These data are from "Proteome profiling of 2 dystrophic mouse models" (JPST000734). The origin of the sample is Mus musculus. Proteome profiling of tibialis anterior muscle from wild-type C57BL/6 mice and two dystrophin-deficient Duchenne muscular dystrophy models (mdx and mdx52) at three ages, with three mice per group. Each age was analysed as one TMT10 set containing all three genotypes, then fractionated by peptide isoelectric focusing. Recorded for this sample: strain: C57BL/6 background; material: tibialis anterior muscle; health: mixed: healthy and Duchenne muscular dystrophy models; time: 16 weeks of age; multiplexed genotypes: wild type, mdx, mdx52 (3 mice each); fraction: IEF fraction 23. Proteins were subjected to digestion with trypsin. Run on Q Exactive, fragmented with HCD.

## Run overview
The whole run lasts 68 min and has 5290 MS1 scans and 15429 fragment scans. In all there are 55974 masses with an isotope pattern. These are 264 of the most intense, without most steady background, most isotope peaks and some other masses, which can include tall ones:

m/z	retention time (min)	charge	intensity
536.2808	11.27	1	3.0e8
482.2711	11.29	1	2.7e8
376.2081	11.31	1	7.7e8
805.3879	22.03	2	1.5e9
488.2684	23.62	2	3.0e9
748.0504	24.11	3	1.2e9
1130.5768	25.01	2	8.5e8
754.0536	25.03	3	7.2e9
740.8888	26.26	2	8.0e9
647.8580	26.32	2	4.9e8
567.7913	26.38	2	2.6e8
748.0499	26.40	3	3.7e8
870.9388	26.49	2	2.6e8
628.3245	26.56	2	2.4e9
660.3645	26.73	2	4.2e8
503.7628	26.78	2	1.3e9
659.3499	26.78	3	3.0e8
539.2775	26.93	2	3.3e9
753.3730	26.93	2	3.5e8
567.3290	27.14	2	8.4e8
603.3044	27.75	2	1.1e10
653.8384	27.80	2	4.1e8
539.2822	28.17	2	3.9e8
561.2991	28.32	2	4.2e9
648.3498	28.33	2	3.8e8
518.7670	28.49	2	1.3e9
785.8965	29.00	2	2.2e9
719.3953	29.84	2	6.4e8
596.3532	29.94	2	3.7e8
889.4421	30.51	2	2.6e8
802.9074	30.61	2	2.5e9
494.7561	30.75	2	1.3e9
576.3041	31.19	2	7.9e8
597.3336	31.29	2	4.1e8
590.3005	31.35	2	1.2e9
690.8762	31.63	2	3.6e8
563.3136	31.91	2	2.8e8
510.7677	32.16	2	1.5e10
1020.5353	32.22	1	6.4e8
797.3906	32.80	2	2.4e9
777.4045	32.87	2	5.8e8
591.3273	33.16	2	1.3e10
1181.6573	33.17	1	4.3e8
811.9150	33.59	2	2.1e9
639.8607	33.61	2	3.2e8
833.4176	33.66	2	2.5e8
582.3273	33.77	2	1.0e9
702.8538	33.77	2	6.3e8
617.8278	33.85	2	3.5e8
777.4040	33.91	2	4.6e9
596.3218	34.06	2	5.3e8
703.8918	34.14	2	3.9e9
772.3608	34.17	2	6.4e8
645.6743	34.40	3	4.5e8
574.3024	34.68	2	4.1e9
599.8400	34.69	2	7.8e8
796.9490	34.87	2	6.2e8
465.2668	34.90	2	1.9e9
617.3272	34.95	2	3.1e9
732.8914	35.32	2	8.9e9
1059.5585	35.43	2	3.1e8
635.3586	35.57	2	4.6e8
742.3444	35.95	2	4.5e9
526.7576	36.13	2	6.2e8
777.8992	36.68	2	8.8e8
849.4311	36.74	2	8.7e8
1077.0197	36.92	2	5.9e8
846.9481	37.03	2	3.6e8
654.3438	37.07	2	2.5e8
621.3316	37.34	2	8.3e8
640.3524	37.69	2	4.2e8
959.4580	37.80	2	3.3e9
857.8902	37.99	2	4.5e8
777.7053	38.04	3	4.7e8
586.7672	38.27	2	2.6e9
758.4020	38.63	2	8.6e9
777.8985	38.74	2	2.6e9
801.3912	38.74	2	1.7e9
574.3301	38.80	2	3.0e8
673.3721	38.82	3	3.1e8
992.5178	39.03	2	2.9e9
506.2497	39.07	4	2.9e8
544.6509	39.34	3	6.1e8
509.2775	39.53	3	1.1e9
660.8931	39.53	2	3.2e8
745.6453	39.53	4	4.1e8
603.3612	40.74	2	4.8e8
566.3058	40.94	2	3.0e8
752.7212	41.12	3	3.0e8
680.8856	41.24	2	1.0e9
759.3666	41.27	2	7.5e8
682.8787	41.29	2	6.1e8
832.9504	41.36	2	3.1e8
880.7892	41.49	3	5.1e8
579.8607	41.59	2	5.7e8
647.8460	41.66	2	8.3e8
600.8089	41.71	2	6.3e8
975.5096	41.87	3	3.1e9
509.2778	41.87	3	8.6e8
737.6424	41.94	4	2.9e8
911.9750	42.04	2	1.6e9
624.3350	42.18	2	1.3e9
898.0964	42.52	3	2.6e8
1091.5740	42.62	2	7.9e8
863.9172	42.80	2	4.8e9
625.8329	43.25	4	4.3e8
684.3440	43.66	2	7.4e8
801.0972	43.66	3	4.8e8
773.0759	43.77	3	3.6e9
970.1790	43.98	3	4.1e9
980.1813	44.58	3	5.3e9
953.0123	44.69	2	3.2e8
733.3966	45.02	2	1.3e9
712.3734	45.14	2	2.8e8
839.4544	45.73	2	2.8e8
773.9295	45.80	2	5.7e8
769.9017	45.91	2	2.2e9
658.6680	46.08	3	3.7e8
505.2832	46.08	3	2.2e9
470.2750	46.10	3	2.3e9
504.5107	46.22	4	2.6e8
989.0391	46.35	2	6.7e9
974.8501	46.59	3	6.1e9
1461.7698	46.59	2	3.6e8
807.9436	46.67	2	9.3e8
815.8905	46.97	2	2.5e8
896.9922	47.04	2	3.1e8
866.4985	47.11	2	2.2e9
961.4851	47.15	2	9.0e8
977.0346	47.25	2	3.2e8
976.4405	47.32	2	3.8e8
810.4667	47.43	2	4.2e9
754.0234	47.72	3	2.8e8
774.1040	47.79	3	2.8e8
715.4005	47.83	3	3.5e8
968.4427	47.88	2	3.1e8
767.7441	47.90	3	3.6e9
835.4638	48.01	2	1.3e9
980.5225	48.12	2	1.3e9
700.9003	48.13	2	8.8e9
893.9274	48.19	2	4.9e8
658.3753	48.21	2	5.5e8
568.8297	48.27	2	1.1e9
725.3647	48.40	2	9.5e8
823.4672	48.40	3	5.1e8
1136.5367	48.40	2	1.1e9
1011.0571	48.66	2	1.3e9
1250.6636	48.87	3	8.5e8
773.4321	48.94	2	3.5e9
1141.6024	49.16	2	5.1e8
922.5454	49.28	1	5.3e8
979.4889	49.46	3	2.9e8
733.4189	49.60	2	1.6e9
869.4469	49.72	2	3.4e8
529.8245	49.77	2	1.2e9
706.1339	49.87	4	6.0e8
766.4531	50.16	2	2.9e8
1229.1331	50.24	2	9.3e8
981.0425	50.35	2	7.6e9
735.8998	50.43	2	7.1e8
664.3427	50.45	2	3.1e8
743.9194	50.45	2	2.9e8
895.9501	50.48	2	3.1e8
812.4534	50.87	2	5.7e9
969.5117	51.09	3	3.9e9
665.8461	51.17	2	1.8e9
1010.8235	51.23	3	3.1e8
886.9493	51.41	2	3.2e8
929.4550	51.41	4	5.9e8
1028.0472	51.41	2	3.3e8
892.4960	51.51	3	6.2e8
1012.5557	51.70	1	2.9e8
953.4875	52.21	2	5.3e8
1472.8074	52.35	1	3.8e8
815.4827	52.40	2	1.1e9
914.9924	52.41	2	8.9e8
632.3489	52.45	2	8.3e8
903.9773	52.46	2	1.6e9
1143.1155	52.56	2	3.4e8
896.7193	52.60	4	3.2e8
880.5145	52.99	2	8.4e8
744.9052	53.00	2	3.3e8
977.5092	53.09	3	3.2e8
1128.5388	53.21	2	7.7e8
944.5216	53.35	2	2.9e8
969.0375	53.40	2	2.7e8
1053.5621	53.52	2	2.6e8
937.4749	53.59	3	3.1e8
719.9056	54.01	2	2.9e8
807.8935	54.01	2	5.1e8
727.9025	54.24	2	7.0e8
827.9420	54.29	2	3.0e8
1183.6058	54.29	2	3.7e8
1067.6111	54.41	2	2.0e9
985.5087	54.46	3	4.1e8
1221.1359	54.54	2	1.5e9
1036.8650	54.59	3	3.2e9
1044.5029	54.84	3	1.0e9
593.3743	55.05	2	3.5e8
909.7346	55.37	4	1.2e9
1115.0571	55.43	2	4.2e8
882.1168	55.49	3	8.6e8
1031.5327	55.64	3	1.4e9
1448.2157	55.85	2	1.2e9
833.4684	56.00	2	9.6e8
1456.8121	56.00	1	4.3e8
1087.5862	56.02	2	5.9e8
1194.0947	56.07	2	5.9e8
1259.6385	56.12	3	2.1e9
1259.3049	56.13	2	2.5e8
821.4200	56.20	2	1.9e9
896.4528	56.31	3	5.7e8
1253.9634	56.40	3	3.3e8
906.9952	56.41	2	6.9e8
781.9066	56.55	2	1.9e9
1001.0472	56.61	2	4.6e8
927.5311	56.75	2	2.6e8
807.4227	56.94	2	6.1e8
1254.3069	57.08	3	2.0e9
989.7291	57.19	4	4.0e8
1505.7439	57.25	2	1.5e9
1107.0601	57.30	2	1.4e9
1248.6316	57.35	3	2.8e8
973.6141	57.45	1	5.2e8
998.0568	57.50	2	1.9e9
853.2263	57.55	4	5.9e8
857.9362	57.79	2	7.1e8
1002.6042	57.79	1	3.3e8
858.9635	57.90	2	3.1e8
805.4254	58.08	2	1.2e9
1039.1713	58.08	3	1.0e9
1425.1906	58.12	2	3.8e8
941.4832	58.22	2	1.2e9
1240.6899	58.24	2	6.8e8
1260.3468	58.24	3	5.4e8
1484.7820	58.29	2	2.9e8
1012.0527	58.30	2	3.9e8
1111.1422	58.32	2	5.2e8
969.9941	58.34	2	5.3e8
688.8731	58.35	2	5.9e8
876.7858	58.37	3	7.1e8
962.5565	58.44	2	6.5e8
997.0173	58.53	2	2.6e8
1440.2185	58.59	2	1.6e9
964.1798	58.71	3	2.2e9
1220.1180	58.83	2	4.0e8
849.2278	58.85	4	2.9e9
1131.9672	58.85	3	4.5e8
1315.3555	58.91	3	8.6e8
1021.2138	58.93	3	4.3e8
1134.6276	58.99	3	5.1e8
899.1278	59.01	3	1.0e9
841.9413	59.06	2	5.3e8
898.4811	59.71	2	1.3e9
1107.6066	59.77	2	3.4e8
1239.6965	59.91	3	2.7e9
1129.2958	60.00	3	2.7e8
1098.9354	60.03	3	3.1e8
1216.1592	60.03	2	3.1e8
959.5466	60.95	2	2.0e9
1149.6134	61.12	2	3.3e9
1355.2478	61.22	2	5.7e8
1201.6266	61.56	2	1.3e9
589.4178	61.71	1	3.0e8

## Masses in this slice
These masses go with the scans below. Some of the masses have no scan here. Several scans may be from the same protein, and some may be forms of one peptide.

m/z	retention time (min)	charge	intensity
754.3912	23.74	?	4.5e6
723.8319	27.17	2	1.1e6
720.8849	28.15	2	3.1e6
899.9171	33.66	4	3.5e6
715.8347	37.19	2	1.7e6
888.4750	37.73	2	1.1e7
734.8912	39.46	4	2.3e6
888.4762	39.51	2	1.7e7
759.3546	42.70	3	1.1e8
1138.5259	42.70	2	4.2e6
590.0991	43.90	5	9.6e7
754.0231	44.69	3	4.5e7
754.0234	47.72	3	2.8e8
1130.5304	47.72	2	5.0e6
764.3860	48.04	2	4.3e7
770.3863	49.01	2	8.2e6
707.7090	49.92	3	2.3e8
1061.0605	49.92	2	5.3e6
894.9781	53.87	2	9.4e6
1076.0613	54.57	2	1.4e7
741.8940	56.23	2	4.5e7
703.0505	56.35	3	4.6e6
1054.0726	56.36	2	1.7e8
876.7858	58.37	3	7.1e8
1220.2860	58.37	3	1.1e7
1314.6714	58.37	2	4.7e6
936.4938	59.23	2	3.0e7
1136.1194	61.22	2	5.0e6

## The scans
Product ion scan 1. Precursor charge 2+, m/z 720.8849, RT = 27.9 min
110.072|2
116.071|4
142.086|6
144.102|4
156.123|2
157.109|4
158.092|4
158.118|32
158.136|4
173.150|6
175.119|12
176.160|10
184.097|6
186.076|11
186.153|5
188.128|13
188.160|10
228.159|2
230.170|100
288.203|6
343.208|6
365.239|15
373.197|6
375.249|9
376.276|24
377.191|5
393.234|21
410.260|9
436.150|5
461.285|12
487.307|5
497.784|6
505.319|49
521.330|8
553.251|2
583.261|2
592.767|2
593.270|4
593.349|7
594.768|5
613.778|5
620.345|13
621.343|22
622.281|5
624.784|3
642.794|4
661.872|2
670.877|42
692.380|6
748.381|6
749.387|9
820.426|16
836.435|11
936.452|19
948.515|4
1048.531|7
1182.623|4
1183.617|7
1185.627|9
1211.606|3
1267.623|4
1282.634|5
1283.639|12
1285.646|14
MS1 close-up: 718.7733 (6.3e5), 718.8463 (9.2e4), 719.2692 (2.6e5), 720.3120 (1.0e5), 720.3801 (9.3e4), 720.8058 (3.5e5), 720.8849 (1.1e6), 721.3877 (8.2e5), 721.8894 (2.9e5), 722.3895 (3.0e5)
Ions assigned:
y1	376.276
y2	505.319
y3	620.345
y4	749.387
y5	820.426
y6	1048.531
b1	393.234
b2	621.343
b3	692.380
b5	936.452
y2-H2O	487.307
a1	365.239
a2	593.349
whole tag	230.170
Best candidate: (tmt)-YK(succ)AEDEK(tmt), probability 0.90
Source protein: Heat shock cognate 71 kDa protein (Hspa8, P63017)

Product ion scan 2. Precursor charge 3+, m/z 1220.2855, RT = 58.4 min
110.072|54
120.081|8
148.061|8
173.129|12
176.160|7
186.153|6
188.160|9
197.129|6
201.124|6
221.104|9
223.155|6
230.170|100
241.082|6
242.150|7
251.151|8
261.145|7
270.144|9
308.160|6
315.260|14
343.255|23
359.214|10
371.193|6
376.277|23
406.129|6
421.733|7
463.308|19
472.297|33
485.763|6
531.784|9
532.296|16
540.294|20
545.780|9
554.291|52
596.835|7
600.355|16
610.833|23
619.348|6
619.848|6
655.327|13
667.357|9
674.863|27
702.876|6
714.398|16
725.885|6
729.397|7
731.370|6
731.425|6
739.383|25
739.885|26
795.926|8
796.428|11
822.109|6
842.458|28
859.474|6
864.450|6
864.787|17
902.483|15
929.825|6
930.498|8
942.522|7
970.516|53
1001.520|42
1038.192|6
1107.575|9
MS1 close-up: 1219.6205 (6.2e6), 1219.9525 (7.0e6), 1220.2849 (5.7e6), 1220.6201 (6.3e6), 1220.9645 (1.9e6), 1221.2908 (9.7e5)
Ions assigned:
y1	148.061
y2	261.145
b1	343.255
b2	472.297
b3	600.355
b4	714.398
b5	842.458
b6	970.516
b7	1107.575
b7^2	554.291
b8^2	610.833
b9^2	674.863
b10^2	739.383
b11^2	795.926
b7-NH3^2	545.780
a1	315.260
a6	942.522
internal LS-CO	173.129
internal LS	201.124
internal HL-CO	223.155
internal LQ	242.150
internal HL	251.151
internal LQE	371.193
internal M(ox)EE	406.129
immonium H	110.072
whole tag	230.170
b10^2 isotope	739.885
b11^2 isotope	796.428
Best candidate: (tmt)-LEQNQQHLQELQQEK(tmt)EELM(ox)EELSSLE selected as M+2, probability 0.95
Source protein: Lys-63-specific deubiquitinase BRCC36 (Brcc3, P46737)

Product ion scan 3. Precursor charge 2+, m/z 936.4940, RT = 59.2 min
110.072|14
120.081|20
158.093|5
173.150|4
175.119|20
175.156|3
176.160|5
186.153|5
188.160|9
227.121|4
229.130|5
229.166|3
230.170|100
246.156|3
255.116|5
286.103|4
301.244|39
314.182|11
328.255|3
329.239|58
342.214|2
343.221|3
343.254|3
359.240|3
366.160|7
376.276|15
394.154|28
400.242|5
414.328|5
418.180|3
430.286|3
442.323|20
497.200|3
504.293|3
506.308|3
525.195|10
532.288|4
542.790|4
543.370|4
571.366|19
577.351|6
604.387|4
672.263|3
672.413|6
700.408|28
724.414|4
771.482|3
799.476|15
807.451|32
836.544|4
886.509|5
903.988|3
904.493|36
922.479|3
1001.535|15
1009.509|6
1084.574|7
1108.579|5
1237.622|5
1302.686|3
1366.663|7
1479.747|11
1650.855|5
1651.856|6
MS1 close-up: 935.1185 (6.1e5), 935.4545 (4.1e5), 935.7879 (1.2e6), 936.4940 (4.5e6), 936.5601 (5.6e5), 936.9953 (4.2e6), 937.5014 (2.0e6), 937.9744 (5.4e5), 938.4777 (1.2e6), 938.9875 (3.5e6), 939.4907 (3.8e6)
Ions assigned:
y1	175.119
y2	246.156
y3	359.240
y4	506.308
y5	577.351
y6	724.414
b1	329.239
b2	442.323
b3	571.366
b4	700.408
b5	799.476
b6	886.509
b7	1001.535
y1-NH3	158.093
y2-NH3	229.130
y3-NH3	342.214
y7-CH4SO	807.451
y8-CH4SO	922.479
y9-CH4SO	1009.509
y10-CH4SO	1108.579
y11-CH4SO	1237.622
y12-CH4SO	1366.663
y13-CH4SO	1479.747
b8-CH4SO	1084.574
b10-CH4SO	1302.686
a1	301.244
a2	414.328
a3	543.370
a4	672.413
a5	771.482
parent-CH4SO^2	904.493
immonium F	120.081
whole tag	230.170
Best candidate: (tmt)-VIEEVSDM(ox)FAFIAR, probability 0.99
Source protein: Prolyl endopeptidase (Prep, Q9QUR6)

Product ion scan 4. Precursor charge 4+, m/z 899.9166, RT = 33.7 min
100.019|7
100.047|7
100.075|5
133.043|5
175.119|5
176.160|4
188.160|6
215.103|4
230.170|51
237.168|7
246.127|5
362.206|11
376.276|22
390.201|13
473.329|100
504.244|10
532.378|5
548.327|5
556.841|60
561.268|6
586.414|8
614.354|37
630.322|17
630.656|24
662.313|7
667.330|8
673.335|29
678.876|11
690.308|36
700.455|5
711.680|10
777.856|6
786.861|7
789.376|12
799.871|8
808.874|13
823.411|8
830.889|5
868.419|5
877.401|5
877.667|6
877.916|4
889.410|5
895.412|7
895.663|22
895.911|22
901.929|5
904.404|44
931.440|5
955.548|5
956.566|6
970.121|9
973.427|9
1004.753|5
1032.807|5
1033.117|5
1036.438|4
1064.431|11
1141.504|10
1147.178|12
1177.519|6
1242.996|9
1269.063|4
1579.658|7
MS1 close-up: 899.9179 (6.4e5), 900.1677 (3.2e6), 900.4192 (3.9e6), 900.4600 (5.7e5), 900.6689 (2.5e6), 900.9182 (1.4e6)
Ions assigned:
y1	376.276
y2	473.329
y2^2	237.168
y3	586.414
y4	700.455
y6	956.566
y7^2	556.841
y8^2	614.354
y9^2	678.876
y11^2	823.411
y13^3	630.322
y14^3	673.335
y15^3	711.680
b1	390.201
b2	504.244
b3	561.268
b4	690.308
b5	789.376
b6	904.404
b7	1064.431
b8	1177.519
b12	1579.658
b19^2	1242.996
y7-NH3^2	548.327
a1	362.206
a4	662.313
a7	1036.438
parent-H2O^4	895.412
parent-NH3^4	895.663
internal VD	215.103
immonium C(cam)	133.043
whole tag	230.170
y13^3 isotope	630.656
parent-NH3^4 isotope	895.911
Best candidate: (tmt)-C(cam)NGEVDC(cam)ITGEDESRC(cam)EEDRQQNIPK(tmt), probability 0.99
Source protein: Complement factor I (Cfi, Q61129)

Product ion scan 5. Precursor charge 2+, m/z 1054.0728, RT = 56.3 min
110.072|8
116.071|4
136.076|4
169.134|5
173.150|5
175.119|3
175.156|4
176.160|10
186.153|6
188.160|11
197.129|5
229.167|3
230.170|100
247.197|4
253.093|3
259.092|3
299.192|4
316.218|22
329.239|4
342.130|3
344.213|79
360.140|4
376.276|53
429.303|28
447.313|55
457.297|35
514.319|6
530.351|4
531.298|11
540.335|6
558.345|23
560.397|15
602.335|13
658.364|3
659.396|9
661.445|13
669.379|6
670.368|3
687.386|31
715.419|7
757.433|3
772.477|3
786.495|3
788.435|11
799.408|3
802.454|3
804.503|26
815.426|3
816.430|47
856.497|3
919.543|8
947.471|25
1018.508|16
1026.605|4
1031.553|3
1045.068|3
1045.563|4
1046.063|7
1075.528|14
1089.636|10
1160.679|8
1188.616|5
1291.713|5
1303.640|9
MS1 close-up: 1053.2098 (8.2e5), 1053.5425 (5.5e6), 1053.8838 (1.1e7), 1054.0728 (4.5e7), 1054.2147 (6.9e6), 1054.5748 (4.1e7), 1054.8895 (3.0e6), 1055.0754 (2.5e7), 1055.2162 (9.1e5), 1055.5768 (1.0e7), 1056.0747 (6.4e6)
Ions assigned:
y1	376.276
y2	447.313
y3	560.397
y4	661.445
y5	804.503
y8	1089.636
y9	1160.679
y10	1291.713
b1	344.213
b2	457.297
b3	558.345
b4	687.386
b5	816.430
b6	947.471
b7	1018.508
b8	1075.528
b9	1188.616
b10	1303.640
y5-H2O	786.495
b3-H2O	540.335
b4-H2O	669.379
b5-NH3	799.408
a1	316.218
a2	429.303
a3	530.351
a4	659.396
a5	788.435
parent-H2O^2	1045.068
parent-NH3^2	1045.563
internal EE	259.092
internal TEE-H2O	342.130
internal TEE	360.140
whole tag	230.170
parent-NH3^2 isotope	1046.063
Best candidate: (tmt)-NLTEEMAGLDE(me)TIAK(tmt), probability 0.90
Source protein: Myosin-1 (Myh1, Q5SX40) (or a close relative)

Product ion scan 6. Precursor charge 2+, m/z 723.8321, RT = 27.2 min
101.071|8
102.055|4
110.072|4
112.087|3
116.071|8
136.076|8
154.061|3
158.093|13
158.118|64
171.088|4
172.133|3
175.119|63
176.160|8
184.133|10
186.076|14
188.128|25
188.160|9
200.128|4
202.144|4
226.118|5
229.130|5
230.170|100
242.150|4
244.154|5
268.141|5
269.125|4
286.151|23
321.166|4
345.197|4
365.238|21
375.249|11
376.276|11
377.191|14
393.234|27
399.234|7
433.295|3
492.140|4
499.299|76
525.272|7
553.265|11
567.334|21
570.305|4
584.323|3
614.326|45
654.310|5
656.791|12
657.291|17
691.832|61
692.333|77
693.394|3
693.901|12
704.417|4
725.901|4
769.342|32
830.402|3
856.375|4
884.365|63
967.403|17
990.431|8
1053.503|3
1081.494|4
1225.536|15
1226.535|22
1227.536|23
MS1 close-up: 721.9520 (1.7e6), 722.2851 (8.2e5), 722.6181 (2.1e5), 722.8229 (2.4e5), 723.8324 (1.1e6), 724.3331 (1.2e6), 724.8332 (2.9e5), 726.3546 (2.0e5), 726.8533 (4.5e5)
Ions assigned:
y1	175.119
b1	393.234
b2	553.265
b3	654.310
b4	769.342
b5	884.365
y1-NH3	158.093
y2-NH3	286.151
y3-NH3	399.234
y4-CH4SO	499.299
y5-CH4SO	614.326
y7-CH4SO	830.402
y8-CH4SO	990.431
b6-CH4SO	967.403
a1	365.238
a2	525.272
a5	856.375
parent-CH4SO^2	691.832
internal C(cam)TDD	492.140
immonium Q	101.071
immonium R-NH3	112.087
immonium Y	136.076
whole tag	230.170
parent-CH4SO^2 isotope	692.333
Best candidate: (tmt)-YC(cam)TDDM(ox)LQR, probability 0.99
Source protein: Putative pre-mRNA-splicing factor ATP-dependent RNA helicase DHX32 (Dhx32, Q8BZS9)

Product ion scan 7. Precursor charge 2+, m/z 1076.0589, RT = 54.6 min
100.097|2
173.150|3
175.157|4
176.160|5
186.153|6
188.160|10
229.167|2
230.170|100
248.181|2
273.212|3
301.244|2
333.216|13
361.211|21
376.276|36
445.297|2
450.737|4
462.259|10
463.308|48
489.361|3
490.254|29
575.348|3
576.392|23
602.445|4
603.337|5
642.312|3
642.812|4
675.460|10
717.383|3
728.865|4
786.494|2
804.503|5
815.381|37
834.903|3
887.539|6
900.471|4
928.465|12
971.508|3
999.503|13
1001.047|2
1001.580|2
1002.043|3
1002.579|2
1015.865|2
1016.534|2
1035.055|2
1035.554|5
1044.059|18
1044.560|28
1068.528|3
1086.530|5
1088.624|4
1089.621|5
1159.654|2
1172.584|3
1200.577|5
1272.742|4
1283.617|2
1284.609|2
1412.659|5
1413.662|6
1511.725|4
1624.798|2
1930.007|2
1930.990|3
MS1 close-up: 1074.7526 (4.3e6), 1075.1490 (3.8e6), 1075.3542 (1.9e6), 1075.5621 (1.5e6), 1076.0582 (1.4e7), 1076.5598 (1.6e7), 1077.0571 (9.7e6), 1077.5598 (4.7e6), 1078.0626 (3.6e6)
Ions assigned:
y1	376.276
y2	463.308
y3	576.392
y4	675.460
y5	804.503
y11^2	717.383
b1	361.211
b2	490.254
b3	603.337
b5	815.381
b6	928.465
b7	999.503
b8	1086.530
b9	1200.577
y2-H2O	445.297
y5-H2O	786.494
y6-CH4SO	887.539
y7-CH4SO	1001.580
y9-CH4SO	1159.654
y10-CH4SO	1272.742
b8-H2O	1068.528
b10-CH4SO	1283.617
b11-CH4SO	1412.659
b12-CH4SO	1511.725
a1	333.216
a2	462.259
a3	575.348
a6	900.471
a7	971.508
a9	1172.584
parent-CH4SO^2	1044.059
whole tag	230.170
y7-CH4SO isotope	1002.579
parent-CH4SO^2 isotope	1044.560
b10-CH4SO isotope	1284.609
b11-CH4SO isotope	1413.662
Best candidate: (tmt)-MEIDD(-h2o)LASNM(ox)EVISK(tmt), probability 0.60 or (tmt)-MEID(-h2o)DLASNM(ox)EVISK(tmt), probability 0.30
Source protein: Myosin-1 (Myh1, Q5SX40)

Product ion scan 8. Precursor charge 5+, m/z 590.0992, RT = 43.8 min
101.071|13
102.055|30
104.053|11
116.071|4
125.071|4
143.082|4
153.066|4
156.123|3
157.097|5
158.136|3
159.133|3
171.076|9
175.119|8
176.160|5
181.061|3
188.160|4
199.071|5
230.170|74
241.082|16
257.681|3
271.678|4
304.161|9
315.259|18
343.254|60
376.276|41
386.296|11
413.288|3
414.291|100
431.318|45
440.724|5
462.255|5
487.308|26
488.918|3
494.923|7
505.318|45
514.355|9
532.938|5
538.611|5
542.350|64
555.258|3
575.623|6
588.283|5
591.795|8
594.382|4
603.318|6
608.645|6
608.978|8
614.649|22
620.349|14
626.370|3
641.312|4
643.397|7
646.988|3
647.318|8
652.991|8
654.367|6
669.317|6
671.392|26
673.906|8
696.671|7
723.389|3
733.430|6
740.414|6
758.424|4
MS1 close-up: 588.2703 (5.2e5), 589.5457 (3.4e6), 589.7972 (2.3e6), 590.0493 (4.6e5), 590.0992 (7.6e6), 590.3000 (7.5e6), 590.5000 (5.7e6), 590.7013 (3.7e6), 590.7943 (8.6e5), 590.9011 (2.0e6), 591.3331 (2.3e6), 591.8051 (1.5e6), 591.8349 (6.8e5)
Ions assigned: no assignments
Best candidate: unassigned

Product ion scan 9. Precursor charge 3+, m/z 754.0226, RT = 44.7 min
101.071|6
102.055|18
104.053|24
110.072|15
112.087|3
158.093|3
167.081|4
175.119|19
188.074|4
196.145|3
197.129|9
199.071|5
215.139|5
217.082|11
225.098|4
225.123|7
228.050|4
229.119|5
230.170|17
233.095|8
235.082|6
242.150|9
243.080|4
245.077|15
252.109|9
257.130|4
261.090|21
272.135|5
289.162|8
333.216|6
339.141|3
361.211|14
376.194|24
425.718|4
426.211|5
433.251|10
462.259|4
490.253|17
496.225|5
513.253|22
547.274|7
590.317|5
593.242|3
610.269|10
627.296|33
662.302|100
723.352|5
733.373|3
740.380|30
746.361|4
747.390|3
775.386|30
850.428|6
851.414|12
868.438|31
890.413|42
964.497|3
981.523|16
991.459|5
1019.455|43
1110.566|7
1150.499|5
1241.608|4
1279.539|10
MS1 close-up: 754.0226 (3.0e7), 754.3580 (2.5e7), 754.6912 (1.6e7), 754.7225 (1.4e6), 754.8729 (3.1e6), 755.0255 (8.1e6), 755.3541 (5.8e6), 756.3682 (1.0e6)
Ions assigned:
y1	175.119
y2	289.162
y3	376.194
y4	513.253
y4^2	257.130
y5	627.296
y6	740.380
y7	868.438
y8	981.523
y9	1110.566
y10	1241.608
b1	361.211
b2	490.253
b3	547.274
b4	662.302
b5	775.386
b6	890.413
b7	1019.455
b8	1150.499
b9	1279.539
y1-NH3	158.093
y2-NH3	272.135
y4-NH3	496.225
y5-NH3	610.269
y6-NH3	723.352
y7-H2O	850.428
y7-NH3	851.414
y7-H2O^2	425.718
y7-NH3^2	426.211
y8-NH3	964.497
a1	333.216
a2	462.259
a5	747.390
a7	991.459
internal N(deam)E-CO	217.082
internal HS	225.098
internal DL	229.119
internal EM-CO	233.095
internal IQ	242.150
internal EM-H2O	243.080
internal N(deam)E	245.077
internal NH	252.109
internal EM	261.090
internal NHS	339.141
immonium Q	101.071
immonium E	102.055
immonium M	104.053
immonium H	110.072
immonium R-NH3	112.087
whole tag	230.170
Best candidate: (tmt)-MEGDLN(deam)EMEIQLNHSNR, probability 0.99
Source protein: Myosin-1 (Myh1, Q5SX40) (or a close relative)

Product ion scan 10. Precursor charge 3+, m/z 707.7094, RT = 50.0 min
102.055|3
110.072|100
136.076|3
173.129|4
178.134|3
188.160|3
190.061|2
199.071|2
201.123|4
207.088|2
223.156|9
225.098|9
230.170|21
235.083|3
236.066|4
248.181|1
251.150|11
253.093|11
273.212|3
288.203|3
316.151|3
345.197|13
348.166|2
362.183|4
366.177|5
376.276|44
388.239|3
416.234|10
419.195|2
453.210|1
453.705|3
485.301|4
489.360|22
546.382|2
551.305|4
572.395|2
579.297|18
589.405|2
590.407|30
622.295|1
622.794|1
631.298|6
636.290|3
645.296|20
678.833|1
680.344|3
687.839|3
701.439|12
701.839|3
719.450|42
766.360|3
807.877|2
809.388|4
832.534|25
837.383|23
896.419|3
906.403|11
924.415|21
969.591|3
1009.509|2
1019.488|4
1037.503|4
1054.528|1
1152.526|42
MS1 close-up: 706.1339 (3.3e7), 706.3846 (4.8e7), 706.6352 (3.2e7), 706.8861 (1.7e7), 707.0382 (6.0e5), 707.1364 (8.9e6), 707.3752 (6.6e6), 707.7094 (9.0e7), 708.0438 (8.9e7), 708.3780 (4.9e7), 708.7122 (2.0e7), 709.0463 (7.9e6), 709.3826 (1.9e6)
Ions assigned:
y1	376.276
y2	489.360
y3	590.407
y4	719.450
y5	832.534
y6	969.591
y6^2	485.301
b1	345.197
b2	416.234
b3	579.297
b5	837.383
b6	924.415
b7	1037.503
b8	1152.526
b9^2	645.296
b10^2	701.839
b11^2	766.360
y3-H2O	572.395
y4-H2O	701.439
b6-H2O	906.403
b7-H2O	1019.488
b9-H2O^2	636.290
b12-H2O^2	807.877
a2	388.239
a3	551.305
a5	809.388
a6	896.419
a7	1009.509
internal SL-CO	173.129
internal SL	201.123
internal HL-CO	223.156
internal DH-CO	225.098
internal HL	251.150
internal DH	253.093
internal SLD	316.151
internal LDH	366.177
internal SLDH	453.210
immonium E	102.055
immonium H	110.072
immonium Y	136.076
whole tag	230.170
Best candidate: (tmt)-N(deam)AYEESLDHLETLK(tmt), probability 0.99
Source protein: Myosin-1 (Myh1, Q5SX40)

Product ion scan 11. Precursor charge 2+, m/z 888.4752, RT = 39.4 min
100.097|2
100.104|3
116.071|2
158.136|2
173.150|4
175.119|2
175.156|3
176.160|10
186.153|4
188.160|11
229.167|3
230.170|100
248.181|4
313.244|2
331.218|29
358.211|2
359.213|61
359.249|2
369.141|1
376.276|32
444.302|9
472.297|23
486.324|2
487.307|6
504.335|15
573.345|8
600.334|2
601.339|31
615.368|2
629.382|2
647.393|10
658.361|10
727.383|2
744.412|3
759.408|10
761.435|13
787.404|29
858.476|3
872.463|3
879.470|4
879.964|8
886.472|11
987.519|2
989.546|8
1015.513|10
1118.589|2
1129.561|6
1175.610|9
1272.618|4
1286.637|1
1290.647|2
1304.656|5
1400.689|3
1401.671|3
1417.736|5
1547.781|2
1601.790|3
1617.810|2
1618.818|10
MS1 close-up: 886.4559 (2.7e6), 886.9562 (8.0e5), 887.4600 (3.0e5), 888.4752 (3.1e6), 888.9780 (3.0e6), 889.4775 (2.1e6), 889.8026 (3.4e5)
Ions assigned:
y1	376.276
y2	504.335
y3	647.393
y4	761.435
y6	989.546
y7	1118.589
y8	1175.610
y9	1304.656
y10	1417.736
b1	359.213
b2	472.297
b3	601.339
b4	658.361
b5	787.404
b6	886.472
b7	1015.513
b8	1129.561
b9	1272.618
y1-NH3	359.249
y2-H2O	486.324
y2-NH3	487.307
y3-H2O	629.382
y4-NH3	744.412
y5-H2O	872.463
y9-H2O	1286.637
a1	331.218
a2	444.302
a3	573.345
a5	759.408
a6	858.476
a7	987.519
parent-H2O^2	879.470
parent-NH3^2	879.964
whole tag	230.170
Best candidate: (tmt)-ELEGEVENE(me)QK(tmt), probability 0.90
Source protein: Myosin-1 (Myh1, Q5SX40) (or a close relative)

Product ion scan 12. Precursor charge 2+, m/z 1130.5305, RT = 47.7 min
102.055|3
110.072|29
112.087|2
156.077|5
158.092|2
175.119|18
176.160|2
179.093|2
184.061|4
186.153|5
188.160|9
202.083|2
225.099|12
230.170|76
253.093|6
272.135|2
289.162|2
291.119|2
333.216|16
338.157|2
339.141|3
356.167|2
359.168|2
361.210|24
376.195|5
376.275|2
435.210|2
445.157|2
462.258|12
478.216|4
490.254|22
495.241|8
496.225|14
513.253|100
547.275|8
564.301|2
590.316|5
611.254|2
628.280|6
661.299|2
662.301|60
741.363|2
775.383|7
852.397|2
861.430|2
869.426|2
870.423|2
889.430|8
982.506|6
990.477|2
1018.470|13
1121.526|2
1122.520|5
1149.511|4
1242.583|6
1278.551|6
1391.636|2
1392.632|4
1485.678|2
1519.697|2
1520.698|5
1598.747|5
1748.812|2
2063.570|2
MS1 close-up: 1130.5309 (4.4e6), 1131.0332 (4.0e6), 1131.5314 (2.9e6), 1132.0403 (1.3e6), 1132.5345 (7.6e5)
The same neutral mass as scan 9, at another charge, but 3 min later. A modification may sit on another residue here, which would move the fragments between the two sites. The peaks in common include that scan's b2, b3, b4, b5, y1, y2, y3 and y4.
Ions assigned:
y1	175.119
y2	289.162
y3	376.195
y4	513.253
y5	628.280
y6	741.363
y7	869.426
y8	982.506
y10	1242.583
y12	1485.678
y13	1598.747
b1	361.210
b2	490.254
b3	547.275
b4	662.301
b5	775.383
b6	889.430
b7	1018.470
b8	1149.511
b9	1278.551
b10	1391.636
b11	1519.697
y1-NH3	158.092
y2-NH3	272.135
y3-NH3	359.168
y4-H2O	495.241
y4-NH3	496.225
y5-NH3	611.254
y7-NH3	852.397
a1	333.216
a2	462.258
a6	861.430
a7	990.477
parent-H2O^2	1121.526
internal SN	202.083
internal HS	225.099
internal N(deam)H	253.093
internal HSN	339.141
immonium E	102.055
immonium H	110.072
immonium R-NH3	112.087
whole tag	230.170
b10 isotope	1392.632
Best candidate: (tmt)-MEGDLNEMEIQLN(deam)HSNR, probability 0.99
Source protein: Myosin-1 (Myh1, Q5SX40) (or a close relative)

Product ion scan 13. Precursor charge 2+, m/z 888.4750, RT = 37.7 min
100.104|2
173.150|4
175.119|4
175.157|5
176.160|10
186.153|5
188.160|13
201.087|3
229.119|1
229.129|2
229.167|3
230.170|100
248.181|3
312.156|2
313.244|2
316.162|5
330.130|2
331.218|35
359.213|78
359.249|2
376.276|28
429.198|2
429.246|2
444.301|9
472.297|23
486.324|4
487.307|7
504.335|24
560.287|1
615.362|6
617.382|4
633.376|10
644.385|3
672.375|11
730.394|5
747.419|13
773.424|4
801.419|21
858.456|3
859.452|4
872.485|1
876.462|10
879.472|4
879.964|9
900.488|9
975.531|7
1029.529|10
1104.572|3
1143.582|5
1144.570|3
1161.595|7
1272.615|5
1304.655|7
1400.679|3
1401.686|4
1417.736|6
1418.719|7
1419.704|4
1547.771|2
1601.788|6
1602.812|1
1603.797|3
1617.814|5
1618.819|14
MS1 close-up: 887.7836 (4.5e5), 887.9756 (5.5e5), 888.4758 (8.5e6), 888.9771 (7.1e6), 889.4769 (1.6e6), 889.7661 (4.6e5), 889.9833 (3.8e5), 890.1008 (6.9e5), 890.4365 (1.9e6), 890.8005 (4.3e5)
Same precursor as scan 11, but 2 min earlier. A modification may sit on another residue here, which would move the fragments between the two sites. Shared peaks include scan 11's b1, b2, b9, y1, y2, y9 and y10.
Ions assigned:
y1	376.276
y2	504.335
y3	633.376
y4	747.419
y5	876.462
y6	975.531
y7	1104.572
y8	1161.595
y9	1304.655
y10	1417.736
b1	359.213
b2	472.297
b4	672.375
b5	801.419
b6	900.488
b7	1029.529
b8	1143.582
b9	1272.615
b10	1400.679
y1-NH3	359.249
y2-H2O	486.324
y2-NH3	487.307
y3-H2O	615.362
y4-NH3	730.394
y5-H2O	858.456
y8-NH3	1144.570
a1	331.218
a2	444.301
a4	644.385
a5	773.424
parent-H2O^2	879.472
parent-NH3^2	879.964
internal E(me)G	201.087
internal EV	229.119
internal E(me)GE	330.130
internal E(me)GEV	429.198
whole tag	230.170
b10 isotope	1401.686
Best candidate: (tmt)-ELE(me)GEVENEQK(tmt), probability 0.90
Source protein: Myosin-1 (Myh1, Q5SX40) (or a close relative)

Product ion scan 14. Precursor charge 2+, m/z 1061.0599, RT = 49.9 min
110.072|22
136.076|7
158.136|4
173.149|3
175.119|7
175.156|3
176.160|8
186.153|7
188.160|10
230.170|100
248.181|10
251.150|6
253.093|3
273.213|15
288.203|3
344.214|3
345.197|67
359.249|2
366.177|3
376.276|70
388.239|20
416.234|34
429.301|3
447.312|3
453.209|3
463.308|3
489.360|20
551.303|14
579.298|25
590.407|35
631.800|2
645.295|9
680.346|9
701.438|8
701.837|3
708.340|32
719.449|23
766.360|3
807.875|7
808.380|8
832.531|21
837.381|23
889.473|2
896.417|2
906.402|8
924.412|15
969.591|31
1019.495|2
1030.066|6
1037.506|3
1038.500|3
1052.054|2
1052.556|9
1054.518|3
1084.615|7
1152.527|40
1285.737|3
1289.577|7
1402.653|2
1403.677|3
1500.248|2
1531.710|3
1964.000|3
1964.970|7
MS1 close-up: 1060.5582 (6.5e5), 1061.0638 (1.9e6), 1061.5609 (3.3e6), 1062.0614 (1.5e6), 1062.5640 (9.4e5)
Same neutral mass as scan 10, at another charge and at about the same time. Recurring here: that scan's b10^2, b11^2, y1, y2, y3, y4, y5 and y6.
Ions assigned:
y1	376.276
y2	489.360
y3	590.407
y4	719.449
y5	832.531
y6	969.591
y7	1084.615
b1	345.197
b2	416.234
b3	579.298
b4	708.340
b5	837.381
b6	924.412
b7	1037.506
b8	1152.527
b9	1289.577
b9^2	645.295
b10^2	701.837
b11	1531.710
b11^2	766.360
y1-NH3	359.249
y4-H2O	701.438
b6-H2O	906.402
b7-H2O	1019.495
b12-H2O^2	807.875
a2	388.239
a3	551.303
a4	680.346
a6	896.417
parent-H2O^2	1052.054
internal HL	251.150
internal DH	253.093
internal LDH	366.177
internal SLDH	453.209
immonium H	110.072
immonium Y	136.076
whole tag	230.170
b12-H2O^2 isotope	808.380
b7 isotope	1038.500
Best candidate: (tmt)-N(deam)AYEESLDHLETLK(tmt), probability 0.99
Source protein: Myosin-1 (Myh1, Q5SX40)

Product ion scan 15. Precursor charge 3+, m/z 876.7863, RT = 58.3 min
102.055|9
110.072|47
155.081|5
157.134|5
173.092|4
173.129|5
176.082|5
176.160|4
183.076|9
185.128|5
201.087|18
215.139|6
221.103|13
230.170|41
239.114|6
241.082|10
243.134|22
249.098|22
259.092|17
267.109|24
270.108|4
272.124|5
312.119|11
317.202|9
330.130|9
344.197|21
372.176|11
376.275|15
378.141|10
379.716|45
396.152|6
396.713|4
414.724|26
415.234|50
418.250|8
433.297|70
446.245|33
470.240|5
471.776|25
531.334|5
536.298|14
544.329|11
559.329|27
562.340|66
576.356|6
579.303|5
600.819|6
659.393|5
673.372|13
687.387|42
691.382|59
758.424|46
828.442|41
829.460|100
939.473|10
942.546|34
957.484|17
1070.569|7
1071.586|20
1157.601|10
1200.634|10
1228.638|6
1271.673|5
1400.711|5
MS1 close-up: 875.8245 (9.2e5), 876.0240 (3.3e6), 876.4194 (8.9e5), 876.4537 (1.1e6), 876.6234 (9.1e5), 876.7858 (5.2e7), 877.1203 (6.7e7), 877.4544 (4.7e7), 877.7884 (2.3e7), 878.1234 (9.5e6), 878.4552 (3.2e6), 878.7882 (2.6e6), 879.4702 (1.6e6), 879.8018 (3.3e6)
Ions assigned:
y1	376.275
y2	433.297
y3	562.340
y4	691.382
y5	828.442
y5^2	414.724
y6	957.484
y7	1070.569
y8	1157.601
y8^2	579.303
y9	1228.638
b1	317.202
b2	446.245
b3	559.329
b4	687.387
b5	758.424
b6	829.460
b7	942.546
b8	1071.586
b9	1200.634
b10	1271.673
b11	1400.711
y3-H2O	544.329
y4-H2O	673.372
y6-H2O	939.473
y6-H2O^2	470.240
a2	418.250
a3	531.334
a4	659.393
internal AL-CO	157.134
internal EA-CO	173.092
internal EA-H2O	183.076
internal AL	185.128
internal EA	201.087
internal EL-CO	215.139
internal EH-CO	239.114
internal EE-H2O	241.082
internal EL	243.134
internal EH-H2O	249.098
internal EE	259.092
internal EH	267.109
internal AEA	272.124
internal EEA-H2O	312.119
internal EEA	330.130
internal LEE	372.176
internal EHE-H2O	378.141
internal EHE	396.152
immonium E	102.055
immonium H	110.072
whole tag	230.170
Best candidate: (tmt)-SELQAALEEAEASLEHEEGK(tmt), probability 0.99
Source protein: Myosin-1 (Myh1, Q5SX40)

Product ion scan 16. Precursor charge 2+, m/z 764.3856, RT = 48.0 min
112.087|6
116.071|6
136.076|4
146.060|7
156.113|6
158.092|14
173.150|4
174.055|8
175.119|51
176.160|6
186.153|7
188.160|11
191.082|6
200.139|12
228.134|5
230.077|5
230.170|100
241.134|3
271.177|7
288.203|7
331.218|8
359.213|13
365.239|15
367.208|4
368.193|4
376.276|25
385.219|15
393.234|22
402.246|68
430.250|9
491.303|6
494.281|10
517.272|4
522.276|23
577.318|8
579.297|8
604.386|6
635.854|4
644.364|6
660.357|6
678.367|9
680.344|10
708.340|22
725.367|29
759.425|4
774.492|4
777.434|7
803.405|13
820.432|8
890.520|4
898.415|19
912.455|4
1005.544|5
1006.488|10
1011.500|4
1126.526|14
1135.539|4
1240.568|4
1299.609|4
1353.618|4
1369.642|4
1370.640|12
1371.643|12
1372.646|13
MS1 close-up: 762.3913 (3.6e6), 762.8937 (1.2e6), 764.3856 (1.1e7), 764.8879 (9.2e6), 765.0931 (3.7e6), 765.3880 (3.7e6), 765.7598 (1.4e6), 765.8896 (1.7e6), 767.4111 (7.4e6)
Ions assigned:
y1	175.119
y2	288.203
y3	402.246
y4	517.272
y6	820.432
y8	1006.488
y9	1135.539
b1	393.234
b2	522.276
b3	579.297
b4	708.340
b5	898.415
b6	1011.500
b7	1126.526
b8	1240.568
y1-NH3	158.092
y2-NH3	271.177
y3-NH3	385.219
y6-NH3	803.405
a1	365.239
a2	494.281
a4	680.344
internal NL-CO	200.139
internal NL	228.134
internal DN	230.077
immonium R-NH3	112.087
immonium Y	136.076
whole tag	230.170
Best candidate: (tmt)-YEGEW(kyn)LDNLR, probability 0.90
Source protein: Junctophilin-2 (Jph2, Q9ET78)

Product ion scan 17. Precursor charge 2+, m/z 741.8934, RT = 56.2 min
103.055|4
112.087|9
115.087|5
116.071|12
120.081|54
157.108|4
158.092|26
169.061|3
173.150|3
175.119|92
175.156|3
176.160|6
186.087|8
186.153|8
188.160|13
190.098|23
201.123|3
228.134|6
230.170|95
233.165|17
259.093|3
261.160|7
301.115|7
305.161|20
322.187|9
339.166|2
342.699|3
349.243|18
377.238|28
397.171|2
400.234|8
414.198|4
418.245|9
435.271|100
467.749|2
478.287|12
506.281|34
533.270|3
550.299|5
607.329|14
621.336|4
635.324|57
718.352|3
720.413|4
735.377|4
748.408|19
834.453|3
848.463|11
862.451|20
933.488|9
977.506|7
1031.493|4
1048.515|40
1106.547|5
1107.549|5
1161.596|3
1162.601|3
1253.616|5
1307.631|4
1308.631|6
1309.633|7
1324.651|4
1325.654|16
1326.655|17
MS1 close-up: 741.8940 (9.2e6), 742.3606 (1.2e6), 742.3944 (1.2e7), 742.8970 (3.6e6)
Ions assigned:
y1	175.119
y2	322.187
y3	435.271
y4	550.299
y5	621.336
y6	735.377
y7	848.463
y8	977.506
y9	1106.547
b1	377.238
b2	506.281
b3	635.324
b4	748.408
b5	862.451
b6	933.488
b7	1048.515
b8	1161.596
y1-H2O	157.108
y1-NH3	158.092
y2-NH3	305.161
y3-NH3	418.245
y4-NH3	533.270
y6-NH3	718.352
b7-NH3	1031.493
a1	349.243
a2	478.287
a3	607.329
a4	720.413
a5	834.453
internal NA	186.087
internal LN	228.134
internal LF-CO	233.165
internal EE	259.093
internal LF	261.160
internal NAD	301.115
internal LNAD	414.198
immonium R-NH3	112.087
immonium F	120.081
whole tag	230.170
y9 isotope	1107.549
b8 isotope	1162.601
Best candidate: (tmt)-FEELNADLFR, probability 0.99
Source protein: Heat shock cognate 71 kDa protein (Hspa8, P63017) (or a close relative)

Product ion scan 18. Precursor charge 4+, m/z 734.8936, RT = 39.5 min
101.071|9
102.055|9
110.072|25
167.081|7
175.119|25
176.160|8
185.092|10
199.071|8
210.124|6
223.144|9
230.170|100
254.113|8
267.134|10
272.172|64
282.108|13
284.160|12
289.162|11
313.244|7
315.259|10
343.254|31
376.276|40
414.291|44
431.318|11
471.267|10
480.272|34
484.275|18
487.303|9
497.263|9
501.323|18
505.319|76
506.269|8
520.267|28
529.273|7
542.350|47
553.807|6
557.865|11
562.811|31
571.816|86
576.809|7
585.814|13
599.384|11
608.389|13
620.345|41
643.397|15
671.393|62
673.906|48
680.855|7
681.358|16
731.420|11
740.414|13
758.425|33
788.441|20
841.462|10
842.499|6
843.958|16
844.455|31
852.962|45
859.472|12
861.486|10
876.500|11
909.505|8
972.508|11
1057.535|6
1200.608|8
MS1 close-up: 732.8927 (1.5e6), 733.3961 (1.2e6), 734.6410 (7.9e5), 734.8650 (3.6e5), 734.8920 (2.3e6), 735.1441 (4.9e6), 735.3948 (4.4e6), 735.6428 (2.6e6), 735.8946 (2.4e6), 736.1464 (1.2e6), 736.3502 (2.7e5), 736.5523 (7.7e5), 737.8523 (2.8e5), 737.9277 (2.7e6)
Ions assigned: no assignments
Best candidate: no confident match

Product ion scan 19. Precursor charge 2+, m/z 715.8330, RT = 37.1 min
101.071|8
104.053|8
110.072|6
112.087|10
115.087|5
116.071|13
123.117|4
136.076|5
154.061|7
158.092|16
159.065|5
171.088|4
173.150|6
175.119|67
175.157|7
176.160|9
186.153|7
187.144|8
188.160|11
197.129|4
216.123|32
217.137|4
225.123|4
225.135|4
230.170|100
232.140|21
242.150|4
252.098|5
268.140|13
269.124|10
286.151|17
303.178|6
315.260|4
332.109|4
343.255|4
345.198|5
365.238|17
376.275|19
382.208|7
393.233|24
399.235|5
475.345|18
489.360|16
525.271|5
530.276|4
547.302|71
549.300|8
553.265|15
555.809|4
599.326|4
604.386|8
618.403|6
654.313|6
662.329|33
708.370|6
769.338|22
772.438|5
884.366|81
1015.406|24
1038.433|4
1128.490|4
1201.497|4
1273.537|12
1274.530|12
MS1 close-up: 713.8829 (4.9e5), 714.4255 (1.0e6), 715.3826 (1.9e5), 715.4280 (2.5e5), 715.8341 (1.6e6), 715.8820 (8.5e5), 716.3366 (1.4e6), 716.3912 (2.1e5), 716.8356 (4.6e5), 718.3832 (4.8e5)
Against scan 6, this peptide measures about 16.00 Da lighter. Recurring here: scan 6's b1, b2, b3, b4, b5 and y1.
Ions assigned:
y1	175.119
y2	303.178
y4	547.302
y5	662.329
y8	1038.433
b1	393.233
b2	553.265
b3	654.313
b4	769.338
b5	884.366
b6	1015.406
b7	1128.490
y1-NH3	158.092
y2-NH3	286.151
y3-NH3	399.235
y4-NH3	530.276
a1	365.238
a2	525.271
internal LQ	242.150
internal TDD	332.109
immonium Q	101.071
immonium M	104.053
immonium R-NH3	112.087
immonium Y	136.076
whole tag	230.170
Best candidate: (tmt)-YC(cam)TDDMLQR, probability 0.99
Source protein: Putative pre-mRNA-splicing factor ATP-dependent RNA helicase DHX32 (Dhx32, Q8BZS9)

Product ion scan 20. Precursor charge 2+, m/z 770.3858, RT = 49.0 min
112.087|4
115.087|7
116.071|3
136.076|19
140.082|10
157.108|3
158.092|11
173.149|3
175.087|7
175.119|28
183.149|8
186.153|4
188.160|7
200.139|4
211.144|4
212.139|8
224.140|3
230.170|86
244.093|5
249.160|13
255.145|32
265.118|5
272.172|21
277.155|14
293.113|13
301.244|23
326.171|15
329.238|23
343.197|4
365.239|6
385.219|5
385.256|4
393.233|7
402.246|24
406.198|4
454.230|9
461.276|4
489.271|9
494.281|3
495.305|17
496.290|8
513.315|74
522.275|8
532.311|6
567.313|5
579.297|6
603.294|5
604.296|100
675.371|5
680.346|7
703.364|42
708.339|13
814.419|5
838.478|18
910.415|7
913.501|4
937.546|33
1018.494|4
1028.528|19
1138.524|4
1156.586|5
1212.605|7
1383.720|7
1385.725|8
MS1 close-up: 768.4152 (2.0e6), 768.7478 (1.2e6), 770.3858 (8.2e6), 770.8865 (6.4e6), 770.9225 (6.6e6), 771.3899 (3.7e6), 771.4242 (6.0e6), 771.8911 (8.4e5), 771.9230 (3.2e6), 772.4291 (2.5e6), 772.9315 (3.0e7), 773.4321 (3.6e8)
Relative to scan 16, this peptide measures about 12.00 Da heavier. The peaks in common include scan 16's b1, b2, b3, b4, y1 and y3. Shifted by that mass: that scan's b5 to 910.415, b7 to 1138.524, y8 to 1018.494.
Ions assigned:
y1	175.119
y3	402.246
y8	1018.494
b1	393.233
b2	522.275
b3	579.297
b4	708.339
b5	910.415
b7	1138.524
y1-H2O	157.108
y1-NH3	158.092
y3-NH3	385.219
y6-H2O	814.419
a1	365.239
a2	494.281
a4	680.346
immonium R-NH3	112.087
immonium Y	136.076
whole tag	230.170
Best candidate: (tmt)-YEGEW(ox)LDNLR, probability 0.90
Source protein: Junctophilin-2 (Jph2, Q9ET78)

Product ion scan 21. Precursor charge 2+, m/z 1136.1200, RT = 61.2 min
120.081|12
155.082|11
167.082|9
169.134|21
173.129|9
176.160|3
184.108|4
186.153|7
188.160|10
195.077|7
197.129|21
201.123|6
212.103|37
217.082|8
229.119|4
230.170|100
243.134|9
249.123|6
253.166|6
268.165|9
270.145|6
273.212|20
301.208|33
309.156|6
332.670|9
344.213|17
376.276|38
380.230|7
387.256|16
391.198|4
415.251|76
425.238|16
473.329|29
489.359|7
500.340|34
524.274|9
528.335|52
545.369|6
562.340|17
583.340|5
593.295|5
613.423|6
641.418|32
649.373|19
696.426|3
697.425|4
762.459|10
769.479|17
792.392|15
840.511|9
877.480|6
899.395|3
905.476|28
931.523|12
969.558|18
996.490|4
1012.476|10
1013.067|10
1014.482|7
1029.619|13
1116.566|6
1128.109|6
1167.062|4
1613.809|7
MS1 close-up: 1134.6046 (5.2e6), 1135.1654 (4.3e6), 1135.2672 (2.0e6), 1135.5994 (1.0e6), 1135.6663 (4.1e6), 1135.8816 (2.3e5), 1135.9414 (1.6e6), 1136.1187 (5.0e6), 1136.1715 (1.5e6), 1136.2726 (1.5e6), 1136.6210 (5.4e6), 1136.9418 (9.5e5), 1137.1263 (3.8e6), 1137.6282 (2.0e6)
Ions assigned:
y8	931.523
b1	301.208
b2	415.251
b3	528.335
b4	641.418
b5	769.479
b6	840.511
b7	969.558
y14-NH3	1613.809
a1	273.212
a2	387.256
a3	500.340
a4	613.423
whole tag	230.170
Best candidate: (tmt)-ANLLQAEIEELRATLEQT, probability 0.80 or something unlisted, probability 0.20
Source protein: Myosin-1 (Myh1, Q5SX40) (or a close relative), if the peptide is right

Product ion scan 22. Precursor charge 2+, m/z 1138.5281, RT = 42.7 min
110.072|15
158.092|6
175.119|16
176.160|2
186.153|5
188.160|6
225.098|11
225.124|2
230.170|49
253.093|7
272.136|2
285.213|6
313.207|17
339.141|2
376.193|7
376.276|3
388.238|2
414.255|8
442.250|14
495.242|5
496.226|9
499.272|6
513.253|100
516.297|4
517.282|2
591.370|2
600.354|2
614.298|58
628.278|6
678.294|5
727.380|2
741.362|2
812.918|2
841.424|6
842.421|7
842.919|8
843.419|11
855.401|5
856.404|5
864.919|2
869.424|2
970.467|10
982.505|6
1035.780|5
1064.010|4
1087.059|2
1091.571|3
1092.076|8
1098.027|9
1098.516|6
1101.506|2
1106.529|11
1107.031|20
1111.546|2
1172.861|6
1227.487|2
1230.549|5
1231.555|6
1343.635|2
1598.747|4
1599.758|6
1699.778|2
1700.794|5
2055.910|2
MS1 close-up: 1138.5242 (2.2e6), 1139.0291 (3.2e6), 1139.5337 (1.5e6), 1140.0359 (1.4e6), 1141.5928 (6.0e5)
Compared with scan 12, this peptide measures about 16.00 Da heavier. Shared peaks include scan 12's y1, y3, y4, y5, y6, y7, y8 and y13. Shifted by that mass: that scan's b4 to 678.294.
Ions assigned:
y1	175.119
y3	376.193
y4	513.253
y5	628.278
y6	741.362
y7	869.424
y8	982.505
y9	1111.546
y13	1598.747
b4	678.294
y1-NH3	158.092
y2-NH3	272.136
y4-H2O	495.242
y4-NH3	496.226
b2-CH4SO	442.250
b3-CH4SO	499.272
b4-CH4SO	614.298
b5-CH4SO	727.380
b6-CH4SO	841.424
b7-CH4SO	970.467
b8-CH4SO	1101.506
b9-CH4SO	1230.549
b10-CH4SO	1343.635
parent-CH4SO^2	1106.529
internal HSN	339.141
immonium H	110.072
whole tag	230.170
parent-CH4SO^2 isotope	1107.031
b9-CH4SO isotope	1231.555
y13 isotope	1599.758
Best candidate: (tmt)-M(ox)EGDLNEMEIQLN(deam)HSNR, probability 0.99
Source protein: Myosin-1 (Myh1, Q5SX40) (or a close relative)

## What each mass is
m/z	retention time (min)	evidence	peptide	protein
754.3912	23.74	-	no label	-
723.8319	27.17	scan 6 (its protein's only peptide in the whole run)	(tmt)-YC(cam)TDDM(ox)LQR	Dhx32 (rests on one peptide)
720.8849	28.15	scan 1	(tmt)-YK(succ)AEDEK(tmt)	Hspa8
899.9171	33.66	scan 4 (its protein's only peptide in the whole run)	(tmt)-C(cam)NGEVDC(cam)ITGEDESRC(cam)EEDRQQNIPK(tmt)	Cfi (rests on one peptide)
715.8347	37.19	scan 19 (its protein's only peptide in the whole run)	(tmt)-YC(cam)TDDMLQR	Dhx32 (rests on one peptide)
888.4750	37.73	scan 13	(tmt)-ELE(me)GEVENEQK(tmt)	Myh1 (or a close relative)
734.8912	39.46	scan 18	no label	-
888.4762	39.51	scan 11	(tmt)-ELEGEVENE(me)QK(tmt)	Myh1 (or a close relative)
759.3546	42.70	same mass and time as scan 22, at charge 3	(tmt)-M(ox)EGDLNEMEIQLN(deam)HSNR	Myh1 (or a close relative)
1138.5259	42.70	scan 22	(tmt)-M(ox)EGDLNEMEIQLN(deam)HSNR	Myh1 (or a close relative)
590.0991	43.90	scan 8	no label	-
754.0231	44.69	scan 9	(tmt)-MEGDLN(deam)EMEIQLNHSNR	Myh1 (or a close relative)
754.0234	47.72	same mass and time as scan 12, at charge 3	(tmt)-MEGDLNEMEIQLN(deam)HSNR	Myh1 (or a close relative)
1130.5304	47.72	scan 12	(tmt)-MEGDLNEMEIQLN(deam)HSNR	Myh1 (or a close relative)
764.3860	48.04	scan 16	(tmt)-YEGEW(kyn)LDNLR	Jph2
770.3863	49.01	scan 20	(tmt)-YEGEW(ox)LDNLR	Jph2
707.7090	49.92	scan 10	(tmt)-N(deam)AYEESLDHLETLK(tmt)	Myh1
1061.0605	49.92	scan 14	(tmt)-N(deam)AYEESLDHLETLK(tmt)	Myh1
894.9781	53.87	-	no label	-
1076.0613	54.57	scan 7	(tmt)-MEIDD(-h2o)LASNM(ox)EVISK(tmt) (site uncertain)	Myh1
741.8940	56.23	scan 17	(tmt)-FEELNADLFR	Hspa8 (or a close relative)
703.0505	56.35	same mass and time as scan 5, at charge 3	(tmt)-NLTEEMAGLDE(me)TIAK(tmt)	Myh1 (or a close relative)
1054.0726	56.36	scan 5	(tmt)-NLTEEMAGLDE(me)TIAK(tmt)	Myh1 (or a close relative)
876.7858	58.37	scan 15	(tmt)-SELQAALEEAEASLEHEEGK(tmt)	Myh1
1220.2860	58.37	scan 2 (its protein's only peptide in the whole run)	(tmt)-LEQNQQHLQELQQEK(tmt)EELM(ox)EELSSLE selected as M+2	Brcc3 (rests on one peptide)
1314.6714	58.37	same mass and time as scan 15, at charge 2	(tmt)-SELQAALEEAEASLEHEEGK(tmt)	Myh1
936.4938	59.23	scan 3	(tmt)-VIEEVSDM(ox)FAFIAR	Prep
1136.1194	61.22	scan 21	(tmt)-ANLLQAEIEELRATLEQT (uncertain)	Myh1 (or a close relative), if the peptide is right

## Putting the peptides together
- Scans 1 and 17: 2 peptides of Heat shock cognate 71 kDa protein (Hspa8, P63017). These scans cover residues 302-311 and 525-531 of its 646 residues. 1 of the peptides could also come from a close relative.
- Scans 5, 7, 9, 10, 11, 12, 13, 14, 15 and 22: 6 peptides of Myosin-1 (Myh1, Q5SX40). These scans cover residues 984-998, 1233-1247, 1493-1506, 1545-1564, 1625-1641 and 1828-1838 of its 1942 residues. 3 of the peptides could also come from a close relative. Scan 21 may belong here too.